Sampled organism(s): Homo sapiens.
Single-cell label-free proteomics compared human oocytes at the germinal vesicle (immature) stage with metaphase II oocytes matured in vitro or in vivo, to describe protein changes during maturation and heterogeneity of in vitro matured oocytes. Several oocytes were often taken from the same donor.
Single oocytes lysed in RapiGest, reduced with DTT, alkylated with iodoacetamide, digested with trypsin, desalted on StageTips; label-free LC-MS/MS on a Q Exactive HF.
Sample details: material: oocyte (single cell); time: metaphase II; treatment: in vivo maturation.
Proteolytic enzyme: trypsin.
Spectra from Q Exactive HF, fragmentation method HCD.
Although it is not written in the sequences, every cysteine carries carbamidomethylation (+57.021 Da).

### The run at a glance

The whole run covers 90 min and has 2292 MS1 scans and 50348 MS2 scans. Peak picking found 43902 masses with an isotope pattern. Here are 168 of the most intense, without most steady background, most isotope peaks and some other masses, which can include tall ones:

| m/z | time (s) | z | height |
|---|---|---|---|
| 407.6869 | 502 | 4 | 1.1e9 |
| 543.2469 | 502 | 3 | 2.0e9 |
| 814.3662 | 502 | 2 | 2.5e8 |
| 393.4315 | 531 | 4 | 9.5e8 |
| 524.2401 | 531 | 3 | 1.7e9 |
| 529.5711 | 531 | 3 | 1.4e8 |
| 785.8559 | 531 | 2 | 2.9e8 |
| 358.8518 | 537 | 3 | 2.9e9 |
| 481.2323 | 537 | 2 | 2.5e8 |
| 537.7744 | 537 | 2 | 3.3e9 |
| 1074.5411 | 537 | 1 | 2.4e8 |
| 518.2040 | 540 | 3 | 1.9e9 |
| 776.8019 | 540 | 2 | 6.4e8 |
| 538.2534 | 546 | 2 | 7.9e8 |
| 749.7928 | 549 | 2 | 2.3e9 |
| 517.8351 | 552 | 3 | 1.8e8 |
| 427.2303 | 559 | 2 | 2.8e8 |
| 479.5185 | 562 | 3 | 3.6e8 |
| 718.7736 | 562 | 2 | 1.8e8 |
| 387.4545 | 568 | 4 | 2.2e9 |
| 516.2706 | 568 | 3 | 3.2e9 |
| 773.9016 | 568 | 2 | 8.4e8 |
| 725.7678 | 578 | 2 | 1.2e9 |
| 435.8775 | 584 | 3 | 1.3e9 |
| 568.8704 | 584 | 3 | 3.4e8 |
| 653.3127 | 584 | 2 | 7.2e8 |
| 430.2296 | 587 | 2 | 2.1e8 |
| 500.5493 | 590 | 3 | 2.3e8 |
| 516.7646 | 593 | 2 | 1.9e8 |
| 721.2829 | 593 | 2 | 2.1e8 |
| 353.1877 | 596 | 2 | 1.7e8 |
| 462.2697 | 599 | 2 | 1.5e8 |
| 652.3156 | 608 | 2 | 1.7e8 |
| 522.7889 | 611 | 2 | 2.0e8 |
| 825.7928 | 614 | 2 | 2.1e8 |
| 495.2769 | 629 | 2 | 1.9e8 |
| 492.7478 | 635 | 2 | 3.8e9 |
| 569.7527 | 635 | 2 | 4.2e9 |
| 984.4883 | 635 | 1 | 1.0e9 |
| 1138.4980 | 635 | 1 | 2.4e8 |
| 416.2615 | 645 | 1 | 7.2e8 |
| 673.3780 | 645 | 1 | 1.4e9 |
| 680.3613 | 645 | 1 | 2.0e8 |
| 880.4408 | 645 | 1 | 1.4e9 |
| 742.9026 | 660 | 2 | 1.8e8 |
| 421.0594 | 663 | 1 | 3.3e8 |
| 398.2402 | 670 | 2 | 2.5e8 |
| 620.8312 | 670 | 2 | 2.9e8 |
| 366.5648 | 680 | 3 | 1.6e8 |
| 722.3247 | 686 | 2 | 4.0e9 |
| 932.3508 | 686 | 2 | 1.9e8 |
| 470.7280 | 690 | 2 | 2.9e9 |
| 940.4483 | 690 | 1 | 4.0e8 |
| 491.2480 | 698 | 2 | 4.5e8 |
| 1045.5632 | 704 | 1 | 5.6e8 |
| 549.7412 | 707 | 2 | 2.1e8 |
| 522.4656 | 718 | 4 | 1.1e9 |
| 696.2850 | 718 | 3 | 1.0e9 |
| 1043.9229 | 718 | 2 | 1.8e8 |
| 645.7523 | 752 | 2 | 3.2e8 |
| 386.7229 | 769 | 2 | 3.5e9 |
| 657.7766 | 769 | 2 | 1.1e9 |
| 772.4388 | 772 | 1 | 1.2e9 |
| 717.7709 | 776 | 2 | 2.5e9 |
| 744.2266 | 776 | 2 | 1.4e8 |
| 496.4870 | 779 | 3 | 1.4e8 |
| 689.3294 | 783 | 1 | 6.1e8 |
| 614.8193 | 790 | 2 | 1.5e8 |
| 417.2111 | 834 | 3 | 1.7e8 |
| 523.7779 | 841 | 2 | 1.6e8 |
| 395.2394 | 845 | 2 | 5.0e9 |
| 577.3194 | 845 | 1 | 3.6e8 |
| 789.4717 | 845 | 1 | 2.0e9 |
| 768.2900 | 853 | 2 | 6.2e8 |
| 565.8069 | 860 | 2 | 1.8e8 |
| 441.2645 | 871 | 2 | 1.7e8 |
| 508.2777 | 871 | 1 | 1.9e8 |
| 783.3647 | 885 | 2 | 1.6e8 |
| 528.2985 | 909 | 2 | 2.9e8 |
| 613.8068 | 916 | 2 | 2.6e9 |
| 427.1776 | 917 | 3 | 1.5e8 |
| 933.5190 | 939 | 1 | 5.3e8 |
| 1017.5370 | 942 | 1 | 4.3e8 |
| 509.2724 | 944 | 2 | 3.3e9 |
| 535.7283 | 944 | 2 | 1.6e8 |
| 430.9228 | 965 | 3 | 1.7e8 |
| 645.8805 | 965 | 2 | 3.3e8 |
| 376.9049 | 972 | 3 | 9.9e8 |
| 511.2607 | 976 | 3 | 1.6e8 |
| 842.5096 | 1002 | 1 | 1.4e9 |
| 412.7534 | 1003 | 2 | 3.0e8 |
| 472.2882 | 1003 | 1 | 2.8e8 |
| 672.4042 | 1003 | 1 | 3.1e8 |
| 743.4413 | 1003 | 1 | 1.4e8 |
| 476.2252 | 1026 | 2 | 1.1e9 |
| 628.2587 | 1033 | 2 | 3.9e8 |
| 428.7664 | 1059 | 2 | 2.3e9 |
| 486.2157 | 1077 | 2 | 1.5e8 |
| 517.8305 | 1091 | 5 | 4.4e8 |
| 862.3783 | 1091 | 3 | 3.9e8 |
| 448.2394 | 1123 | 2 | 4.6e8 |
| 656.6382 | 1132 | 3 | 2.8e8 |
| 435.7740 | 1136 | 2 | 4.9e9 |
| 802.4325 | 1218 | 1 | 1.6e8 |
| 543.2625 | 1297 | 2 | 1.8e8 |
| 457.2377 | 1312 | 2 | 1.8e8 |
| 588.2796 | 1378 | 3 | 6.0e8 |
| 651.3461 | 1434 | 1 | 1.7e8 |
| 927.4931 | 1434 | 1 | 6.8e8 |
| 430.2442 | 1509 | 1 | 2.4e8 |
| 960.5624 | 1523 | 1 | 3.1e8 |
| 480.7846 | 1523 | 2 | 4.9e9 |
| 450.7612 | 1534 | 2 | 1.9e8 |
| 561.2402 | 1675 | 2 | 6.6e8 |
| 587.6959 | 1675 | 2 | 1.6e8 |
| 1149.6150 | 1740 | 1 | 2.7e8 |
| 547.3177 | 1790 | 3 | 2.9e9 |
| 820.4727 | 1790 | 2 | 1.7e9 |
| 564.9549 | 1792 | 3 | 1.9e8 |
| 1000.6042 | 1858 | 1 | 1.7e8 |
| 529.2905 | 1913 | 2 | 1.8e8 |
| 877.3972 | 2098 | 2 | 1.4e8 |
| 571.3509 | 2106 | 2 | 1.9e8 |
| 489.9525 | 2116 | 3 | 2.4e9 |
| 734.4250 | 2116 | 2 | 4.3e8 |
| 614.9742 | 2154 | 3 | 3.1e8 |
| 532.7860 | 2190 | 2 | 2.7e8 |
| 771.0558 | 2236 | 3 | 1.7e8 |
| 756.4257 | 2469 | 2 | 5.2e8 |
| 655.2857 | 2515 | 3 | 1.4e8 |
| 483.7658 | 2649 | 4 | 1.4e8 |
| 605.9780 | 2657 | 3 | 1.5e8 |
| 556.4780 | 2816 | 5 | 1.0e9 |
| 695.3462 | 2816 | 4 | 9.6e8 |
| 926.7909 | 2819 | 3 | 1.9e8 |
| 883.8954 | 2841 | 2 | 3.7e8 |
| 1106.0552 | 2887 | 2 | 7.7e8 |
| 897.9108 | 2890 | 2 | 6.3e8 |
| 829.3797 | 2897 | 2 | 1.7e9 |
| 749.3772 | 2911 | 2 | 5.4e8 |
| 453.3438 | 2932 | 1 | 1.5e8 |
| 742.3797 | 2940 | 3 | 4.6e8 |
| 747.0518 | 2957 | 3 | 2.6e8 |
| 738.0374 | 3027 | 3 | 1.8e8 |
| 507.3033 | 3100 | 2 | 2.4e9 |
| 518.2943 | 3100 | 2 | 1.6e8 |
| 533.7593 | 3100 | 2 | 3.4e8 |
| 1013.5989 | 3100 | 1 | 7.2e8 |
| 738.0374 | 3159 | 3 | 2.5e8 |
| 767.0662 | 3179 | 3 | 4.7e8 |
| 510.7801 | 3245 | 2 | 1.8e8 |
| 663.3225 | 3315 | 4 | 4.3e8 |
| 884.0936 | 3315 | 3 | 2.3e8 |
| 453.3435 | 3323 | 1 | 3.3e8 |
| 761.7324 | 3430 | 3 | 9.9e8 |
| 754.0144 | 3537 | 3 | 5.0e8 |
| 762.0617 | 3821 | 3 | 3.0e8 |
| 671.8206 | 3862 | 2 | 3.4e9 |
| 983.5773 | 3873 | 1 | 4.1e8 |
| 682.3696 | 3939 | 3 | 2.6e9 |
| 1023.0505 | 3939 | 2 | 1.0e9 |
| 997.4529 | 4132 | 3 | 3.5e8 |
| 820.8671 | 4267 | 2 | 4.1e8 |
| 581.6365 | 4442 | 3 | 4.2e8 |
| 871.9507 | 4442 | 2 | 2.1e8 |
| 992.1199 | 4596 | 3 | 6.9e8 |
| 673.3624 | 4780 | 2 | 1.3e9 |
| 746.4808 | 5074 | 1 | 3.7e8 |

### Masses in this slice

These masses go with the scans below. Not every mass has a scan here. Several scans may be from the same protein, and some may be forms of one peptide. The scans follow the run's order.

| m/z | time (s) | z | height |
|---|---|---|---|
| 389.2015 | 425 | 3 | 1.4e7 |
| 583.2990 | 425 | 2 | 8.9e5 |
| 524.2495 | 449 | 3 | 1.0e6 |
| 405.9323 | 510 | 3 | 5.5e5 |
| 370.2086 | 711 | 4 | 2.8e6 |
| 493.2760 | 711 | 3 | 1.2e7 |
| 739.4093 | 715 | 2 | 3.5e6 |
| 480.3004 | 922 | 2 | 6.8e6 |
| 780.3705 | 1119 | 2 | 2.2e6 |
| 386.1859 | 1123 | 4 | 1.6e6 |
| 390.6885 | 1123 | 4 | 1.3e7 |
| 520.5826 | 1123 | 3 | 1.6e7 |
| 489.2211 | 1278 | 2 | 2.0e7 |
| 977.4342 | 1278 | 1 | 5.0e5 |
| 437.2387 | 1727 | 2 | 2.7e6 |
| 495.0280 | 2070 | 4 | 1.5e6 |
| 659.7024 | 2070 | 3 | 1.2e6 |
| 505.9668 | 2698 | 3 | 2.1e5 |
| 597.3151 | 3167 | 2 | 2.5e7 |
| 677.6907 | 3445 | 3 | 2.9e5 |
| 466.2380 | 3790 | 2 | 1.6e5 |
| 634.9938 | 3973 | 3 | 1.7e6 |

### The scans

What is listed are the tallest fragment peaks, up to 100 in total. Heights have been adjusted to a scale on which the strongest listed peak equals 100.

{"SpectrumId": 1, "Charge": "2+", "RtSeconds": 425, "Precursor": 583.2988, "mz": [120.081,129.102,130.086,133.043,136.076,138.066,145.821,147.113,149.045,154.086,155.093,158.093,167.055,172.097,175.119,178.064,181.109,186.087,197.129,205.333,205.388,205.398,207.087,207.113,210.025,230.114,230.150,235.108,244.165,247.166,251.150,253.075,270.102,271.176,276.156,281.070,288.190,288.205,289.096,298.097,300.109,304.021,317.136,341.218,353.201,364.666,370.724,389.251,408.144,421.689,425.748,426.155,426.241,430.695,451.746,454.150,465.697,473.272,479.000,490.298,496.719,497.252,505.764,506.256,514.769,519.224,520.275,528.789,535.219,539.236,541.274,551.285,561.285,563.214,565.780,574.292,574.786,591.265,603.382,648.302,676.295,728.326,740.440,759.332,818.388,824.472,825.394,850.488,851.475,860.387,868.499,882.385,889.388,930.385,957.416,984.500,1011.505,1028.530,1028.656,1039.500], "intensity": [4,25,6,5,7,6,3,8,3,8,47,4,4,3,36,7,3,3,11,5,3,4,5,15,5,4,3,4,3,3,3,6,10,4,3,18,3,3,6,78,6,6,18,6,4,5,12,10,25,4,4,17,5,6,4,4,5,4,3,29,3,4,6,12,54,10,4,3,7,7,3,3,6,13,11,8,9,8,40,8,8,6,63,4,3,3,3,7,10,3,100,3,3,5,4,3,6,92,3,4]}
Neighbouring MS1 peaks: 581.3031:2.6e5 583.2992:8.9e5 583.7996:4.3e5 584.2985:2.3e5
Peak annotations: [(175.119, "y1"), (288.205, "y2"), (389.251, "y3"), (490.298, "y4"), (603.382, "y5"), (740.440, "y6"), (370.724, "y6^2"), (868.499, "y7"), (1028.530, "y8"), (514.769, "y8^2"), (298.097, "b2"), (426.155, "b3"), (563.214, "b4"), (676.295, "b5"), (158.093, "y1-NH3"), (271.176, "y2-NH3"), (473.272, "y4-NH3"), (850.488, "y7-H2O"), (851.475, "y7-NH3"), (425.748, "y7-H2O^2"), (426.241, "y7-NH3^2"), (1011.505, "y8-NH3"), (505.764, "y8-H2O^2"), (506.256, "y8-NH3^2"), (408.144, "b3-H2O"), (759.332, "b6-H2O"), (860.387, "b7-H2O"), (430.695, "b7-H2O^2"), (270.102, "a2"), (535.219, "a4"), (648.302, "a5"), (574.292, "p-H2O^2"), (574.786, "p-NH3^2"), (251.150, "int(HL)"), (289.096, "int(CQ)"), (539.236, "int(CQHL)"), (133.043, "imm. C(cam)")]
Peptide call: HCQHLTTLR
Est. probability: 0.99
Protein: NACHT, LRR and PYD domains-containing protein 9 (NLRP9, Q7RTR0)

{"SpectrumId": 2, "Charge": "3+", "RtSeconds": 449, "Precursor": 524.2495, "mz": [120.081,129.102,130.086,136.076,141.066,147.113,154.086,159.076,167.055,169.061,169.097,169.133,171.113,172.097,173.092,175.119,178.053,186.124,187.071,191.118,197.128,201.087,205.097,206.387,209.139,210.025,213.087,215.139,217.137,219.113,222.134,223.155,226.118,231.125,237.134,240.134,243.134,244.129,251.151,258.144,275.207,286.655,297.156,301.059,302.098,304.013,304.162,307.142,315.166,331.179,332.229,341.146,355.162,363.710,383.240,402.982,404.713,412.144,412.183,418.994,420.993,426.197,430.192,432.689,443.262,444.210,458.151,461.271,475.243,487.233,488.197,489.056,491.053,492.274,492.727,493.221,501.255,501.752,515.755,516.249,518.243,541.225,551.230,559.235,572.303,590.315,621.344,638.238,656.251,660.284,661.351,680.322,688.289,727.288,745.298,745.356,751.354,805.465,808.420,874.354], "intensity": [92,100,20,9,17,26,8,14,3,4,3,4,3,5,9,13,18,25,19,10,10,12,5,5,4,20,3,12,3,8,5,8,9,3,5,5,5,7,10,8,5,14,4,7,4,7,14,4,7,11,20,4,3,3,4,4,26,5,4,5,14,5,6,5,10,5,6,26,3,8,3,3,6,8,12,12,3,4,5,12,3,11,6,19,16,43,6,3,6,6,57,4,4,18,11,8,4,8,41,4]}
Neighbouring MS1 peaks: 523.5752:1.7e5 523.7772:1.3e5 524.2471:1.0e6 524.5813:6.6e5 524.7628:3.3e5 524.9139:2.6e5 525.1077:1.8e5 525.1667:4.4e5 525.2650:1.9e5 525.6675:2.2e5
Peak annotations: [(147.113, "y1"), (307.142, "y2"), (551.230, "y4"), (688.289, "y5"), (515.755, "y8^2"), (251.151, "b2"), (129.102, "y1-H2O"), (130.086, "y1-NH3"), (487.233, "y4-CH4SO"), (501.255, "b8-H2O^2"), (223.155, "a2"), (518.243, "p-NH3^3"), (501.752, "b8-H2O^2 iso1")]
Peptide call: HLCETLKHPM(ox)CK as its M+1 isotope
Est. probability: 0.40
Protein: NACHT, LRR and PYD domains-containing protein 9 (NLRP9, Q7RTR0), if the peptide is right

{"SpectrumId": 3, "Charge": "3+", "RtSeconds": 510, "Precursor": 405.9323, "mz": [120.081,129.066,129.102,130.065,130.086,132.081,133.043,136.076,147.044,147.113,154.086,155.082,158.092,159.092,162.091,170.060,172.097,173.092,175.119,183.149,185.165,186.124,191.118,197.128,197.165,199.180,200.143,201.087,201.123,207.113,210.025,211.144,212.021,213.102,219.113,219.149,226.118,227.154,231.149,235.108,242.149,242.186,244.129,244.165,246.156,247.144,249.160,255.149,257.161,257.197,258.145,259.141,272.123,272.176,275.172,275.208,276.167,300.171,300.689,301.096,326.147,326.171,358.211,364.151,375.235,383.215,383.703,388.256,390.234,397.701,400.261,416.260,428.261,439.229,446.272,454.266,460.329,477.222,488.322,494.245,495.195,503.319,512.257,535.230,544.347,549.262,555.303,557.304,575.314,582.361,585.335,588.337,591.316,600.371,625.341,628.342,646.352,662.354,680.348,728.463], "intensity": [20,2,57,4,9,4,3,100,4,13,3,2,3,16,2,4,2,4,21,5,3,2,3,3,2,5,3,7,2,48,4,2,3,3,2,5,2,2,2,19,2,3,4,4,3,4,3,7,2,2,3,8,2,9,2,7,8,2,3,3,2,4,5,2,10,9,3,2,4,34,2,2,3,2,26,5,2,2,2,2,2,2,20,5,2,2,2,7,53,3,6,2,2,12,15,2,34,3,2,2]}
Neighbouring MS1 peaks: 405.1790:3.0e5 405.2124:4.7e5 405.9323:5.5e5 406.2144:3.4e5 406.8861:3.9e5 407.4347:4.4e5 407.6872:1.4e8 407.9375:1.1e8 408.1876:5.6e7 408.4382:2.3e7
Peak annotations: [(147.113, "y1"), (275.208, "y2"), (390.234, "y3"), (503.319, "y4"), (600.371, "y5"), (300.689, "y5^2"), (728.463, "y6"), (544.347, "y9^2"), (276.167, "b2"), (375.235, "b3"), (488.322, "b4"), (129.102, "y1-H2O"), (130.086, "y1-NH3"), (257.197, "y2-H2O"), (582.361, "y5-H2O"), (259.141, "b2-NH3"), (358.211, "b3-NH3"), (460.329, "a4"), (400.261, "p-NH3^3"), (120.081, "imm. F")]
Peptide call: KFVIKPIDKK
Est. probability: 0.90
Protein: Ezrin (EZR, P15311) (or a close relative)
Another precursor seems to contribute: YAEAVTR (2+, m/z 405.21): y1 175.119, b2 235.108, b3 364.151, y4 446.272, y5 575.314, y6 646.352

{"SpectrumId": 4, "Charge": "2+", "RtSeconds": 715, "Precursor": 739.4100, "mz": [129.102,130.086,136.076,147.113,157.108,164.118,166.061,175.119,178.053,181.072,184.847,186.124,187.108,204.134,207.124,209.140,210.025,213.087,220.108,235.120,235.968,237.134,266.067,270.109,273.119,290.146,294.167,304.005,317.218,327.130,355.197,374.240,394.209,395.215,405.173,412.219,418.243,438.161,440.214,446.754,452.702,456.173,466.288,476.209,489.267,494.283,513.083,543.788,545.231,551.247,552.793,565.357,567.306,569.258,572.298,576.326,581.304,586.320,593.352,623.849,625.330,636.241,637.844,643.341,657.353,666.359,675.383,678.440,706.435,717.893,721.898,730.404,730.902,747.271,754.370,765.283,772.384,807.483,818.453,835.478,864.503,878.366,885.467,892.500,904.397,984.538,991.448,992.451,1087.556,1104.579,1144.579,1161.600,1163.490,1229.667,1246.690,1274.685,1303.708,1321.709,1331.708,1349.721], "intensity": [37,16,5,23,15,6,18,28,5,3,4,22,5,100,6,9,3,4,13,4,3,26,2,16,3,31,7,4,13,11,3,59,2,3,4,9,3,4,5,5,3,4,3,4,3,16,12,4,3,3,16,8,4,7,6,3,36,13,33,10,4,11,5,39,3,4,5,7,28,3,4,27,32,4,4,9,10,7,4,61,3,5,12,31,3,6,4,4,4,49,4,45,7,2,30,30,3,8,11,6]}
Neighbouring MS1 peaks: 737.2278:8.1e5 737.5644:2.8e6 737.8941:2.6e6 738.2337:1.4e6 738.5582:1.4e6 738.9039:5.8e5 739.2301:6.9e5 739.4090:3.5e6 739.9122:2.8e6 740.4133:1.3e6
Peak annotations: [(147.113, "y1"), (204.134, "y2"), (317.218, "y3"), (374.240, "y4"), (489.267, "y5"), (586.320, "y6"), (643.341, "y7"), (772.384, "y8"), (885.467, "y9"), (984.538, "y10"), (1321.709, "y13"), (294.167, "b2"), (395.215, "b3"), (494.283, "b4"), (593.352, "b5"), (706.435, "b6"), (835.478, "b7"), (418.243, "b7^2"), (892.500, "b8"), (446.754, "b8^2"), (1104.579, "b10"), (552.793, "b10^2"), (1161.600, "b11"), (581.304, "b11^2"), (1274.685, "b12"), (637.844, "b12^2"), (1331.708, "b13"), (666.359, "b13^2"), (129.102, "y1-H2O"), (130.086, "y1-NH3"), (186.124, "y2-H2O"), (187.108, "y2-NH3"), (625.330, "y7-H2O"), (754.370, "y8-H2O"), (1303.708, "y13-H2O"), (576.326, "b5-NH3"), (818.453, "b7-NH3"), (1087.556, "b10-NH3"), (543.788, "b10-H2O^2"), (1144.579, "b11-NH3"), (572.298, "b11-H2O^2"), (657.353, "b13-H2O^2"), (466.288, "a4"), (565.357, "a5"), (678.440, "a6"), (807.483, "a7"), (864.503, "a8"), (1246.690, "a12"), (730.404, "p-H2O^2"), (730.902, "p-NH3^2"), (213.087, "int(PD)"), (270.109, "int(GPD)"), (327.130, "int(GPDG)"), (440.214, "int(PDGIG)")]
Peptide call: RHTVVLEGPDGIGK
Est. probability: 0.99
Protein: NACHT, LRR and PYD domains-containing protein 9 (NLRP9, Q7RTR0)

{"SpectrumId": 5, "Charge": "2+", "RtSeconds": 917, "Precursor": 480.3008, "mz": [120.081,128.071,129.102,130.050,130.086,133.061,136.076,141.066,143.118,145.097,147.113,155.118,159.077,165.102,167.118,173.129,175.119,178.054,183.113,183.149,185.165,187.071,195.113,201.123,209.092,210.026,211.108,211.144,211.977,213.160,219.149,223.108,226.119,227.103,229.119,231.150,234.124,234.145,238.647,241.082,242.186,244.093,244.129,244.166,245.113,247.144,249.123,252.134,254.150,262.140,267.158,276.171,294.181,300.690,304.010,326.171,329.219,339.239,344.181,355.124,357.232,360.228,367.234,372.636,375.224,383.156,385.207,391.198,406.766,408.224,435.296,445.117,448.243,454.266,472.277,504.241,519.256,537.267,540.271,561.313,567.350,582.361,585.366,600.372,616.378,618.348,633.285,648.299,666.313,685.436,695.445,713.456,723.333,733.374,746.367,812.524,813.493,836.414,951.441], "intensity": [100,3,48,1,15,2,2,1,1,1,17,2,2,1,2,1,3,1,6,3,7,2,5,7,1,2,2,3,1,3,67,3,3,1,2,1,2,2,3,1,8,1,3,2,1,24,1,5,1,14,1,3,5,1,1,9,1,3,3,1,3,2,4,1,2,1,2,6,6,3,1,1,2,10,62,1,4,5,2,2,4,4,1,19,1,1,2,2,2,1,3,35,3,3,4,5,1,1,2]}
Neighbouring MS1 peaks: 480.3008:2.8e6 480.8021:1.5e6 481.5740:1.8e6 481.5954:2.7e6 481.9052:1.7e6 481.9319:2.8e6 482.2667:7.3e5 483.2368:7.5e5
Peak annotations: [(147.113, "y1"), (262.140, "y2"), (375.224, "y3"), (472.277, "y4"), (600.372, "y5"), (300.690, "y5^2"), (713.456, "y6"), (357.232, "y6^2"), (812.524, "y7"), (406.766, "y7^2"), (247.144, "b2"), (360.228, "b3"), (813.493, "b7"), (129.102, "y1-H2O"), (130.086, "y1-NH3"), (244.129, "y2-H2O"), (245.113, "y2-NH3"), (454.266, "y4-H2O"), (582.361, "y5-H2O"), (695.445, "y6-H2O"), (219.149, "a2"), (183.149, "int(PI-CO)"), (185.165, "int(VI-CO)"), (201.123, "int(ID-CO)"), (211.144, "int(PI)"), (213.160, "int(VI)"), (229.119, "int(ID)"), (242.186, "int(IK)"), (326.171, "int(PID)"), (339.239, "int(IKP)"), (120.081, "imm. F")]
Peptide call: FVIKPIDK
Est. probability: 0.99
Protein: Ezrin (EZR, P15311) (or a close relative)

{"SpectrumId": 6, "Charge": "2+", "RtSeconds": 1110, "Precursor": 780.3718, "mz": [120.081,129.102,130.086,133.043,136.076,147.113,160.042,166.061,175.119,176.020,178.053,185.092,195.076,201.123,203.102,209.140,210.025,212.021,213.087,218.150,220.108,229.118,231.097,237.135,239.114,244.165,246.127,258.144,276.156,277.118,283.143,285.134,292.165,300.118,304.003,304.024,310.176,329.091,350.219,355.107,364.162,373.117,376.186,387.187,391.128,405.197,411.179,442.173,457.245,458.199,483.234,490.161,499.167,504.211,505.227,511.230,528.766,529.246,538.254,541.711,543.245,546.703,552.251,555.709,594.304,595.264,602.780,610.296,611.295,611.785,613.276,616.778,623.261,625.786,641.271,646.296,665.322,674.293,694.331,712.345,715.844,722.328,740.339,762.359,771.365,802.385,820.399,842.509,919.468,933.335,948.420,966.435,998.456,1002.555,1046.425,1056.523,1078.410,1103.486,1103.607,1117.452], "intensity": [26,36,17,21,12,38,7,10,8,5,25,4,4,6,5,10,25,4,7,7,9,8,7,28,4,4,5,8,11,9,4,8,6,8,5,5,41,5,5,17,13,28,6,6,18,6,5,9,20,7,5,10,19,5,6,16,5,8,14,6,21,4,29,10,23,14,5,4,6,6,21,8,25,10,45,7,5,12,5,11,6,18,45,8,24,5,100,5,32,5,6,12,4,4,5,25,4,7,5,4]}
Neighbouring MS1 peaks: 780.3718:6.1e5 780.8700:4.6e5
Peak annotations: [(147.113, "y1"), (310.176, "y2"), (457.245, "y3"), (594.304, "y4"), (820.399, "y6"), (919.468, "y7"), (1056.523, "y8"), (528.766, "y8^2"), (665.322, "y10^2"), (715.844, "y11^2"), (231.097, "b2"), (391.128, "b3"), (504.211, "b4"), (641.271, "b5"), (740.339, "b6"), (966.435, "b8"), (1103.486, "b9"), (552.251, "b9^2"), (625.786, "b10^2"), (129.102, "y1-H2O"), (130.086, "y1-NH3"), (292.165, "y2-H2O"), (802.385, "y6-H2O"), (213.087, "b2-H2O"), (373.117, "b3-H2O"), (623.261, "b5-H2O"), (722.328, "b6-H2O"), (948.420, "b8-H2O"), (543.245, "b9-H2O^2"), (616.778, "b10-H2O^2"), (203.102, "a2"), (613.276, "a5"), (712.345, "a6"), (771.365, "p-H2O^2"), (209.140, "int(HV-CO)"), (237.135, "int(HV)"), (285.134, "int(HF)"), (350.219, "int(LHV)"), (364.162, "int(PEH)"), (411.179, "int(CLH)"), (511.230, "int(PEHF)"), (674.293, "int(PEHFY)"), (120.081, "imm. F"), (133.043, "imm. C(cam)"), (136.076, "imm. Y")]
Peptide call: ETCLHVPEHFYK
Est. probability: 0.99
Protein: NACHT, LRR and PYD domains-containing protein 9 (NLRP9, Q7RTR0)

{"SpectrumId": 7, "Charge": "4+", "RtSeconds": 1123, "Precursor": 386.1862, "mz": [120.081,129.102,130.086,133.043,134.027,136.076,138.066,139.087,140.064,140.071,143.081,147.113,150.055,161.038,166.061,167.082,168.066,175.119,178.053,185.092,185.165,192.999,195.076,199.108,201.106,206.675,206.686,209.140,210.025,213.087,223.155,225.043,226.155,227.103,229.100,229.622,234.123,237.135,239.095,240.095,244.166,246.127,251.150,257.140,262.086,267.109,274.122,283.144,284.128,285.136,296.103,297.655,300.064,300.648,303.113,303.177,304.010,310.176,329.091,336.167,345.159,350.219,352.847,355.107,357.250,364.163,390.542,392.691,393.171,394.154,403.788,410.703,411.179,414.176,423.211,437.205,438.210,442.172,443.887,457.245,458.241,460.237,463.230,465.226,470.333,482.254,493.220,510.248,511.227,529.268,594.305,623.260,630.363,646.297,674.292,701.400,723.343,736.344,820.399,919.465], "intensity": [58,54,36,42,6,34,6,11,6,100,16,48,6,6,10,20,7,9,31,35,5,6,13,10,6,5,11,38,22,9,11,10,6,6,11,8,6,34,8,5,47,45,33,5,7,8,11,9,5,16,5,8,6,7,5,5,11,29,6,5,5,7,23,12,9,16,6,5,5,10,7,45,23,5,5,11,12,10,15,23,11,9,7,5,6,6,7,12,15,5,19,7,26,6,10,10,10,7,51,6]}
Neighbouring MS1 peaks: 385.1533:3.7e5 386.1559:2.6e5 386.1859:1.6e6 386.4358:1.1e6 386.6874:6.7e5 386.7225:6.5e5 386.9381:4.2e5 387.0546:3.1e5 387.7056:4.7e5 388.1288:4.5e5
Against scan 6, the neutral mass is about 18.01 Da lighter. Shared peaks include that scan's y1, y2, y3, y4, y6 and y7. Moved by the same mass: that scan's b2 to 213.087, b5 to 623.260.
Peak annotations: [(147.113, "y1"), (310.176, "y2"), (457.245, "y3"), (594.305, "y4"), (297.655, "y4^2"), (723.343, "y5"), (820.399, "y6"), (410.703, "y6^2"), (919.465, "y7"), (460.237, "y7^2"), (352.847, "y8^3"), (390.542, "y9^3"), (443.887, "y10^3"), (213.087, "b2"), (623.260, "b5"), (129.102, "y1-H2O"), (130.086, "y1-NH3"), (195.076, "b2-H2O"), (355.107, "b3-H2O"), (185.092, "a2"), (350.219, "int(LHV)"), (364.163, "int(PEH)"), (411.179, "int(CLH)"), (414.176, "int(EHF)"), (463.230, "int(HVPE)"), (510.248, "int(CLHV)"), (511.227, "int(PEHF)"), (674.292, "int(PEHFY)"), (120.081, "imm. F"), (133.043, "imm. C(cam)"), (136.076, "imm. Y")]
Peptide call: ET(-h2o)CLHVPEHFYK
Est. probability: 0.50
Other candidates: E(-h2o)TCLHVPEHFYK (0.40)
Protein: NACHT, LRR and PYD domains-containing protein 9 (NLRP9, Q7RTR0)

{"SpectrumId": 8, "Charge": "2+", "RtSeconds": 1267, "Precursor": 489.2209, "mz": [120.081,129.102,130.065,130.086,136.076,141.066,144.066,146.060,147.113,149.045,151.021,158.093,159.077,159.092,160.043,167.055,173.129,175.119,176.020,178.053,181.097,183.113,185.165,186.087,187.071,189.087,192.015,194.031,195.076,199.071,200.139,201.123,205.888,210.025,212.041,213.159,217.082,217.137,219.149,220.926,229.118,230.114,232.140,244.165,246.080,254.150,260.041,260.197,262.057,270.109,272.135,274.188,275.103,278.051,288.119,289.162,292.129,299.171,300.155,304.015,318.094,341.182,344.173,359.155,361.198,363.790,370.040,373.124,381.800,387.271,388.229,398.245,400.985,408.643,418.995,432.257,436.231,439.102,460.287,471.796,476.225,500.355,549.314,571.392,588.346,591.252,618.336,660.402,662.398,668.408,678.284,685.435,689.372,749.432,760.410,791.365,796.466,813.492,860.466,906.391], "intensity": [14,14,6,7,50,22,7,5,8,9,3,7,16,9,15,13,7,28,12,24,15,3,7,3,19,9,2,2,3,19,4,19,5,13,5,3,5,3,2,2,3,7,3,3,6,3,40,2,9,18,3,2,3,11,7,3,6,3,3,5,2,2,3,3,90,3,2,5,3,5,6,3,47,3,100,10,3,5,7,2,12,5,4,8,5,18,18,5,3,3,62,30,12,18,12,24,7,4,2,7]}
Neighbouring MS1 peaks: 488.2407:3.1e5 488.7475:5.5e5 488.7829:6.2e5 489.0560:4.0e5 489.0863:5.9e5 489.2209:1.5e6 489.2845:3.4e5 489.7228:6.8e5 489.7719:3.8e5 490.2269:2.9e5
Peak annotations: [(175.119, "y1"), (361.198, "y2"), (476.225, "y3"), (591.252, "y4"), (678.284, "y5"), (791.365, "y6"), (906.391, "y7"), (187.071, "b2"), (300.155, "b3"), (158.093, "y1-NH3"), (344.173, "y2-NH3"), (159.077, "a2"), (318.094, "int(SDD)"), (159.092, "imm. W")]
Peptide call: ADLSDDWR
Est. probability: 0.99
Protein: NACHT, LRR and PYD domains-containing protein 9 (NLRP9, Q7RTR0)
Another precursor seems to contribute: DTAAWTVGR (2+, m/z 488.75): b2 217.082, y2 232.140, b3 288.119, b4 359.155, y4 432.257, y5 618.336, y6 689.372, y7 760.410

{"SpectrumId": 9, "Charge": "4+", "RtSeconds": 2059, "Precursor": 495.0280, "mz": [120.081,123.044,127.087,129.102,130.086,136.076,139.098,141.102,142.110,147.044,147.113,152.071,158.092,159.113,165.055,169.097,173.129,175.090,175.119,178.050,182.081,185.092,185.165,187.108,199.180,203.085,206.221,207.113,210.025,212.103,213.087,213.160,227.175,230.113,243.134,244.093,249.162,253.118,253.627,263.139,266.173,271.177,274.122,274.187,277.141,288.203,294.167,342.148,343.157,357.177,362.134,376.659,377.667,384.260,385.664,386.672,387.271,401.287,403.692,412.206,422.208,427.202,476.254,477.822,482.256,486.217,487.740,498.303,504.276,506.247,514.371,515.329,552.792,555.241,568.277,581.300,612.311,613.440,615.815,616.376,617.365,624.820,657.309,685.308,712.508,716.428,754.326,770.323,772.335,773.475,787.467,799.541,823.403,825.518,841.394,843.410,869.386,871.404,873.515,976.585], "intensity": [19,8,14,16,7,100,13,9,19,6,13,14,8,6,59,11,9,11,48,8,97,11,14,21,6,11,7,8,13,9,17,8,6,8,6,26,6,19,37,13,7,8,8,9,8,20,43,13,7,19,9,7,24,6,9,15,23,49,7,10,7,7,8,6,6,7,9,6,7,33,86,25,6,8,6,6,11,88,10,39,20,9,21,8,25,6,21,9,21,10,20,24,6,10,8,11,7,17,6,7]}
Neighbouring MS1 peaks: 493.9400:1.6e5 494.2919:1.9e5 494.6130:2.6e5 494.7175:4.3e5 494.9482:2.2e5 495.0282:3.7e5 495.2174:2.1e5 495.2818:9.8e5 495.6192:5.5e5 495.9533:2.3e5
Peak annotations: [(175.119, "y1"), (274.187, "y2"), (387.271, "y3"), (515.329, "y4"), (616.376, "y5"), (873.515, "y8"), (612.311, "b5"), (823.403, "b7"), (412.206, "b7^2"), (552.792, "b10^2"), (581.300, "b11^2"), (624.820, "b12^2"), (158.092, "y1-NH3"), (498.303, "y4-NH3"), (403.692, "b7-NH3^2"), (487.740, "b9-NH3^2"), (615.815, "b12-H2O^2")]
Peptide call: RPKDDPNPAIGSITQLVR
Est. probability: 0.90
Protein: NACHT, LRR and PYD domains-containing protein 9 (NLRP9, Q7RTR0)

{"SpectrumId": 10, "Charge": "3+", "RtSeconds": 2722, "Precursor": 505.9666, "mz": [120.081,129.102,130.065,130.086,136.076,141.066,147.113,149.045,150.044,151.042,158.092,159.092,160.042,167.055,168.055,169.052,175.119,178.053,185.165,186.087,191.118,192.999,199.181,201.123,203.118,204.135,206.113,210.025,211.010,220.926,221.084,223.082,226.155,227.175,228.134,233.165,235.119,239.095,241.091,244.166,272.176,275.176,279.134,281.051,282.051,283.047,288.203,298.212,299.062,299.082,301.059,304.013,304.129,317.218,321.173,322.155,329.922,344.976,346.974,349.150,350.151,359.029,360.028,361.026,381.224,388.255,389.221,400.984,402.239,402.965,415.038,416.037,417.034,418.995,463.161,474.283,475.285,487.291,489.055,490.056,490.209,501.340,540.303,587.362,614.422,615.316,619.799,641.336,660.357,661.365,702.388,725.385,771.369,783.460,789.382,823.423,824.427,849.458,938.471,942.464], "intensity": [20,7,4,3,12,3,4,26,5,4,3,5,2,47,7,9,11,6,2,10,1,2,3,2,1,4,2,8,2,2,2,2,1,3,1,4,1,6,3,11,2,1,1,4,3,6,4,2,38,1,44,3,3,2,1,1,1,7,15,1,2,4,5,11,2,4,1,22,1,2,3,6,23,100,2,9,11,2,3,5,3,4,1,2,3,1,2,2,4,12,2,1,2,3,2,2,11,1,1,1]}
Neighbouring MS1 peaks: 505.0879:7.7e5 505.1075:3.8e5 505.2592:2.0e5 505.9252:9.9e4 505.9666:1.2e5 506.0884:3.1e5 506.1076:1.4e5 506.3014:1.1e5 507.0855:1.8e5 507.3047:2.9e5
Peak annotations: [(147.113, "y1"), (204.135, "y2"), (317.218, "y3"), (388.255, "y4"), (501.340, "y5"), (614.422, "y6"), (389.221, "b3"), (615.316, "b5"), (789.382, "b7"), (129.102, "y1-H2O"), (130.086, "y1-NH3"), (725.385, "b7-CH4SO"), (771.369, "b7-H2O")]
Peptide call: KM(ox)LPESSLLIALGK
Est. probability: 0.90
Protein: NACHT, LRR and PYD domains-containing protein 9 (NLRP9, Q7RTR0)

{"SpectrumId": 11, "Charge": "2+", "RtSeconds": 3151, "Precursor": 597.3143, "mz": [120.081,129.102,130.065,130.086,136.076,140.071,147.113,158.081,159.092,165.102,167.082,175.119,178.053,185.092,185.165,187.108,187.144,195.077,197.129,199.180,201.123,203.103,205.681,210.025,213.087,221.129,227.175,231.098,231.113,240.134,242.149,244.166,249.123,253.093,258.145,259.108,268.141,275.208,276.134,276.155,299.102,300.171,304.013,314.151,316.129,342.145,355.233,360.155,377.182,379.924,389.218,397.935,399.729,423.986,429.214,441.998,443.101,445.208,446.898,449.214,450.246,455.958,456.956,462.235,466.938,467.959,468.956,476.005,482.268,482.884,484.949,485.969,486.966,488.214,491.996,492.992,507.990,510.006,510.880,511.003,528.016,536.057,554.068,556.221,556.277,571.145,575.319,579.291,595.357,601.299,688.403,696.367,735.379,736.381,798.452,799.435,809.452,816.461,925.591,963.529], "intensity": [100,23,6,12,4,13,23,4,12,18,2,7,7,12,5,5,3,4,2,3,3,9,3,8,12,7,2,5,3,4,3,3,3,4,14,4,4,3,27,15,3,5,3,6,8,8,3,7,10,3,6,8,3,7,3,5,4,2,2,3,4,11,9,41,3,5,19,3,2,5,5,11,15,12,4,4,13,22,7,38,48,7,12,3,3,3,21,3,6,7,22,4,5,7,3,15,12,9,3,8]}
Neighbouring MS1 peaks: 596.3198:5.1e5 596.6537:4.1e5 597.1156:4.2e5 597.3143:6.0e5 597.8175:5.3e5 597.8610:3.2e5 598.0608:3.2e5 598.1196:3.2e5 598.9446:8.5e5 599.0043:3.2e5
Peak annotations: [(147.113, "y1"), (276.155, "y2"), (462.235, "y3"), (575.319, "y4"), (688.403, "y5"), (816.461, "y6"), (963.529, "y7"), (482.268, "y7^2"), (231.098, "b2"), (129.102, "y1-H2O"), (130.086, "y1-NH3"), (258.145, "y2-H2O"), (445.208, "y3-NH3"), (798.452, "y6-H2O"), (799.435, "y6-NH3"), (399.729, "y6-H2O^2"), (213.087, "b2-H2O"), (360.155, "b3-H2O"), (488.214, "b4-H2O"), (601.299, "b5-H2O"), (203.103, "a2"), (355.233, "int(QLI)"), (377.182, "int(TFQ)"), (389.218, "int(FQL)"), (429.214, "int(IWE)"), (120.081, "imm. F"), (159.092, "imm. W")]
Peptide call: ETFQLIWEK
Est. probability: 0.99
Protein: NACHT, LRR and PYD domains-containing protein 9 (NLRP9, Q7RTR0)

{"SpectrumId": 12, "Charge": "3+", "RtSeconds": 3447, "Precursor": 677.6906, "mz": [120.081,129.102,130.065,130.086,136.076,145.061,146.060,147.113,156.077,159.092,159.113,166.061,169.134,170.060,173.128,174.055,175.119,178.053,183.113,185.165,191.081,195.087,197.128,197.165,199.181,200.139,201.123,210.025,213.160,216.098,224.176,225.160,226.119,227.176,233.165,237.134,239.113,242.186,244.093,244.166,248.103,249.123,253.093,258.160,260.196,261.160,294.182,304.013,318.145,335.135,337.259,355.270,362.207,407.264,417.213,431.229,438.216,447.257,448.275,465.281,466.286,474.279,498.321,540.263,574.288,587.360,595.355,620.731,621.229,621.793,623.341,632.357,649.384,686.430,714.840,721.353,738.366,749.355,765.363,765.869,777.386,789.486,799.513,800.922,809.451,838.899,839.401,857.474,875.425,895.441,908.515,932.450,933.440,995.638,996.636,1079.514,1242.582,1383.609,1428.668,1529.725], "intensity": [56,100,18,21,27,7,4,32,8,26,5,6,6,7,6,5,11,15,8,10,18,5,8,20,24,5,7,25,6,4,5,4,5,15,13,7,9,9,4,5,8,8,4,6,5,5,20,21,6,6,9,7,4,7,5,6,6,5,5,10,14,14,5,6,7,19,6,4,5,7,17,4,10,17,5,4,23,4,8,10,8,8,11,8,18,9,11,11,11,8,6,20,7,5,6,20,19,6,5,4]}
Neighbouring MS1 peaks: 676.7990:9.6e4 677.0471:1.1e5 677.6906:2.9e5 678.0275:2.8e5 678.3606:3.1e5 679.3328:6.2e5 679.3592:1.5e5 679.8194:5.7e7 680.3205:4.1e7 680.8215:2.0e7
Peak annotations: [(147.113, "y1"), (294.182, "y2"), (407.264, "y3"), (623.341, "y5"), (738.366, "y6"), (875.425, "y7"), (438.216, "y7^2"), (932.450, "y8"), (1079.514, "y9"), (540.263, "y9^2"), (1242.582, "y10"), (621.793, "y10^2"), (1428.668, "y12"), (714.840, "y12^2"), (1529.725, "y13"), (765.363, "y13^2"), (838.899, "y14^2"), (895.441, "y15^2"), (242.186, "b2"), (355.270, "b3"), (789.486, "b7"), (129.102, "y1-H2O"), (130.086, "y1-NH3"), (224.176, "b2-H2O"), (225.160, "b2-NH3"), (337.259, "b3-H2O"), (169.134, "b3-H2O^2"), (362.207, "int(IFT)"), (120.081, "imm. F"), (136.076, "imm. Y"), (765.869, "y13^2 iso1"), (839.401, "y14^2 iso1")]
Peptide call: KLIFTSVYFGHDSELFK
Est. probability: 0.99
Protein: NACHT, LRR and PYD domains-containing protein 9 (NLRP9, Q7RTR0)

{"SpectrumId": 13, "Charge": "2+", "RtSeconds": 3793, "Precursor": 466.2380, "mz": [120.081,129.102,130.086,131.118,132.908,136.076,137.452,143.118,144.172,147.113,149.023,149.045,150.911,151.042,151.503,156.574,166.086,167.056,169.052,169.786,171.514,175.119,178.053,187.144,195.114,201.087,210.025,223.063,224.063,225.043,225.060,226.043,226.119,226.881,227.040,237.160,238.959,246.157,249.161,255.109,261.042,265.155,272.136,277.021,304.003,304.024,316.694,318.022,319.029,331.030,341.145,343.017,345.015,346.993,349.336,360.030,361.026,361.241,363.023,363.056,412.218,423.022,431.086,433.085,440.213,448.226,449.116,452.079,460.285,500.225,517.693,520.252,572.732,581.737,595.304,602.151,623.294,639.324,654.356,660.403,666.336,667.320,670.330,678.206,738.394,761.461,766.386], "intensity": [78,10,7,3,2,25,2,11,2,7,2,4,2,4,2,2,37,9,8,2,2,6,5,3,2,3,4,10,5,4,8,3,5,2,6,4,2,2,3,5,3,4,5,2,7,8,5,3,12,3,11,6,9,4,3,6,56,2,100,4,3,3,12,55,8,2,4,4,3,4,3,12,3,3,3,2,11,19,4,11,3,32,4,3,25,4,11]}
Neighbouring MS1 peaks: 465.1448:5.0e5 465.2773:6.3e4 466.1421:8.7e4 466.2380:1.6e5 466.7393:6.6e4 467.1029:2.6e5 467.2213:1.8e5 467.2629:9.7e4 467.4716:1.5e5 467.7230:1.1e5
Peak annotations: [(166.086, "y1"), (265.155, "y2"), (272.136, "b2"), (520.252, "b4"), (667.320, "b5"), (766.386, "b6"), (255.109, "b2-NH3"), (639.324, "a5"), (738.394, "a6"), (120.081, "imm. F")]
Peptide call: DRFTFVF
Est. probability: 0.80
Protein: NACHT, LRR and PYD domains-containing protein 9 (NLRP9, Q7RTR0), if the peptide is right

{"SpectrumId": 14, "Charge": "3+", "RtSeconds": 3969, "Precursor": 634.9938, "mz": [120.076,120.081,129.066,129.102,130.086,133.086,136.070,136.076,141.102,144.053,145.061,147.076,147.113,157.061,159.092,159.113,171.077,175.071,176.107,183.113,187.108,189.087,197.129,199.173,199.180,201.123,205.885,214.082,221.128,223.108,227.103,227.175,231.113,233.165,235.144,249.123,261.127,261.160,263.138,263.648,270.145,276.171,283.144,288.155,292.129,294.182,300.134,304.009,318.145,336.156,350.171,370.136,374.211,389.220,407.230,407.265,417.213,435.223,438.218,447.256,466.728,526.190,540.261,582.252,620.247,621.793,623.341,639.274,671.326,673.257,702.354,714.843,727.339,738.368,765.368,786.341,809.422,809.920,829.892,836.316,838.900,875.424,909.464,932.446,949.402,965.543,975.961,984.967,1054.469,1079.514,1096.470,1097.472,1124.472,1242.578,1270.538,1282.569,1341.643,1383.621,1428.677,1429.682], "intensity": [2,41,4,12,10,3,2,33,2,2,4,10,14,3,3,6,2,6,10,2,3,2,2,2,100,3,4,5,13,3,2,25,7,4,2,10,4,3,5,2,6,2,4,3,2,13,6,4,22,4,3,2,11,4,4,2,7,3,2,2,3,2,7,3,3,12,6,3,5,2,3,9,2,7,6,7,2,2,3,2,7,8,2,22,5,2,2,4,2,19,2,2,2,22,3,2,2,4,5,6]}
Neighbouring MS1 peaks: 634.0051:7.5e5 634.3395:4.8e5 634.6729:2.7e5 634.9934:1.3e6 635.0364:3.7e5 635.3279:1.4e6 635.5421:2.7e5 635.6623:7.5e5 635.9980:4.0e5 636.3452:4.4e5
Against scan 12, this peptide measures about 128.09 Da lighter. Recurring here: that scan's y9, y9^2, y10, y10^2, y12, y12^2, y13^2 and y14^2. Moved by the same mass: that scan's b3 to 227.175 (b2 here).
Peak annotations: [(147.113, "y1"), (294.182, "y2"), (407.265, "y3"), (623.341, "y5"), (738.368, "y6"), (875.424, "y7"), (438.218, "y7^2"), (932.446, "y8"), (466.728, "y8^2"), (1079.514, "y9"), (540.261, "y9^2"), (1242.578, "y10"), (621.793, "y10^2"), (1341.643, "y11"), (671.326, "y11^2"), (1428.677, "y12"), (714.843, "y12^2"), (765.368, "y13^2"), (838.900, "y14^2"), (227.175, "b2"), (129.102, "y1-H2O"), (130.086, "y1-NH3"), (276.171, "y2-H2O"), (829.892, "y14-H2O^2"), (199.180, "a2"), (159.113, "int(SV-CO)"), (171.077, "int(TS-H2O)"), (187.108, "int(SV)"), (189.087, "int(TS)"), (221.128, "int(FT-CO)"), (231.113, "int(FT-H2O)"), (233.165, "int(IF-CO)"), (235.144, "int(VY-CO)"), (249.123, "int(FT)"), (261.160, "int(IF)"), (263.138, "int(VY)"), (270.145, "int(TSV-H2O)"), (288.155, "int(TSV)"), (318.145, "int(FTS-H2O)"), (336.156, "int(FTS)"), (350.171, "int(SVY)"), (435.223, "int(FTSV)"), (120.081, "imm. F"), (136.076, "imm. Y"), (1429.682, "y12 iso1")]
Peptide call: LIFTSVYFGHDSELFK
Est. probability: 0.99
Protein: NACHT, LRR and PYD domains-containing protein 9 (NLRP9, Q7RTR0)

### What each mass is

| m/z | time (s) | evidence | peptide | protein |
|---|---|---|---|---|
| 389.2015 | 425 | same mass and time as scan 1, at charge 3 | HCQHLTTLR | NLRP9 |
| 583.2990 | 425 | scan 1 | HCQHLTTLR | NLRP9 |
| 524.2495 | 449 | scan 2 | HLCETLKHPM(ox)CK as its M+1 isotope (only a guess) | NLRP9, if the peptide is right |
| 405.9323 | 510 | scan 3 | KFVIKPIDKK | EZR (or a close relative) |
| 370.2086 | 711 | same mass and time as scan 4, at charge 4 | RHTVVLEGPDGIGK | NLRP9 |
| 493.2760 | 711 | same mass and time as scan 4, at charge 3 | RHTVVLEGPDGIGK | NLRP9 |
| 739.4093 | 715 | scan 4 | RHTVVLEGPDGIGK | NLRP9 |
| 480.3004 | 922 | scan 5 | FVIKPIDK | EZR (or a close relative) |
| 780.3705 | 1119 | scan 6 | ETCLHVPEHFYK | NLRP9 |
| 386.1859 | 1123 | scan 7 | ET(-h2o)CLHVPEHFYK (site uncertain) | NLRP9 |
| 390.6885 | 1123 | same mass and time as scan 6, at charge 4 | ETCLHVPEHFYK | NLRP9 |
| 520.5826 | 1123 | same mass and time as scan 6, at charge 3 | ETCLHVPEHFYK | NLRP9 |
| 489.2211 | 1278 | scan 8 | ADLSDDWR | NLRP9 |
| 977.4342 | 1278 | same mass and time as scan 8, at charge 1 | ADLSDDWR | NLRP9 |
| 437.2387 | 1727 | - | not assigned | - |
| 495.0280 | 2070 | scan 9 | RPKDDPNPAIGSITQLVR | NLRP9 |
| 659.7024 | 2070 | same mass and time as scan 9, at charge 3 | RPKDDPNPAIGSITQLVR | NLRP9 |
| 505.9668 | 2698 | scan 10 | KM(ox)LPESSLLIALGK | NLRP9 |
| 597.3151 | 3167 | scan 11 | ETFQLIWEK | NLRP9 |
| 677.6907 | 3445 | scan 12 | KLIFTSVYFGHDSELFK | NLRP9 |
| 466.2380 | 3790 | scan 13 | DRFTFVF (uncertain) | NLRP9, if the peptide is right |
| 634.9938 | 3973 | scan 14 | LIFTSVYFGHDSELFK | NLRP9 |

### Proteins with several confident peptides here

- Scans 1, 4, 6, 7, 8, 9, 10, 11, 12 and 14: 9 peptides of NACHT, LRR and PYD domains-containing protein 9 (NLRP9, Q7RTR0). These scans cover residues 105-125, 145-158, 241-248, 264-277, 461-478, 587-595 and 663-679 of its 991 residues. Scans 2 and 13 may belong here too.
- Scans 3 and 5: 2 peptides of Ezrin (EZR, P15311). These scans cover residues 254-263 of its 586 residues. Each could also come from a close relative.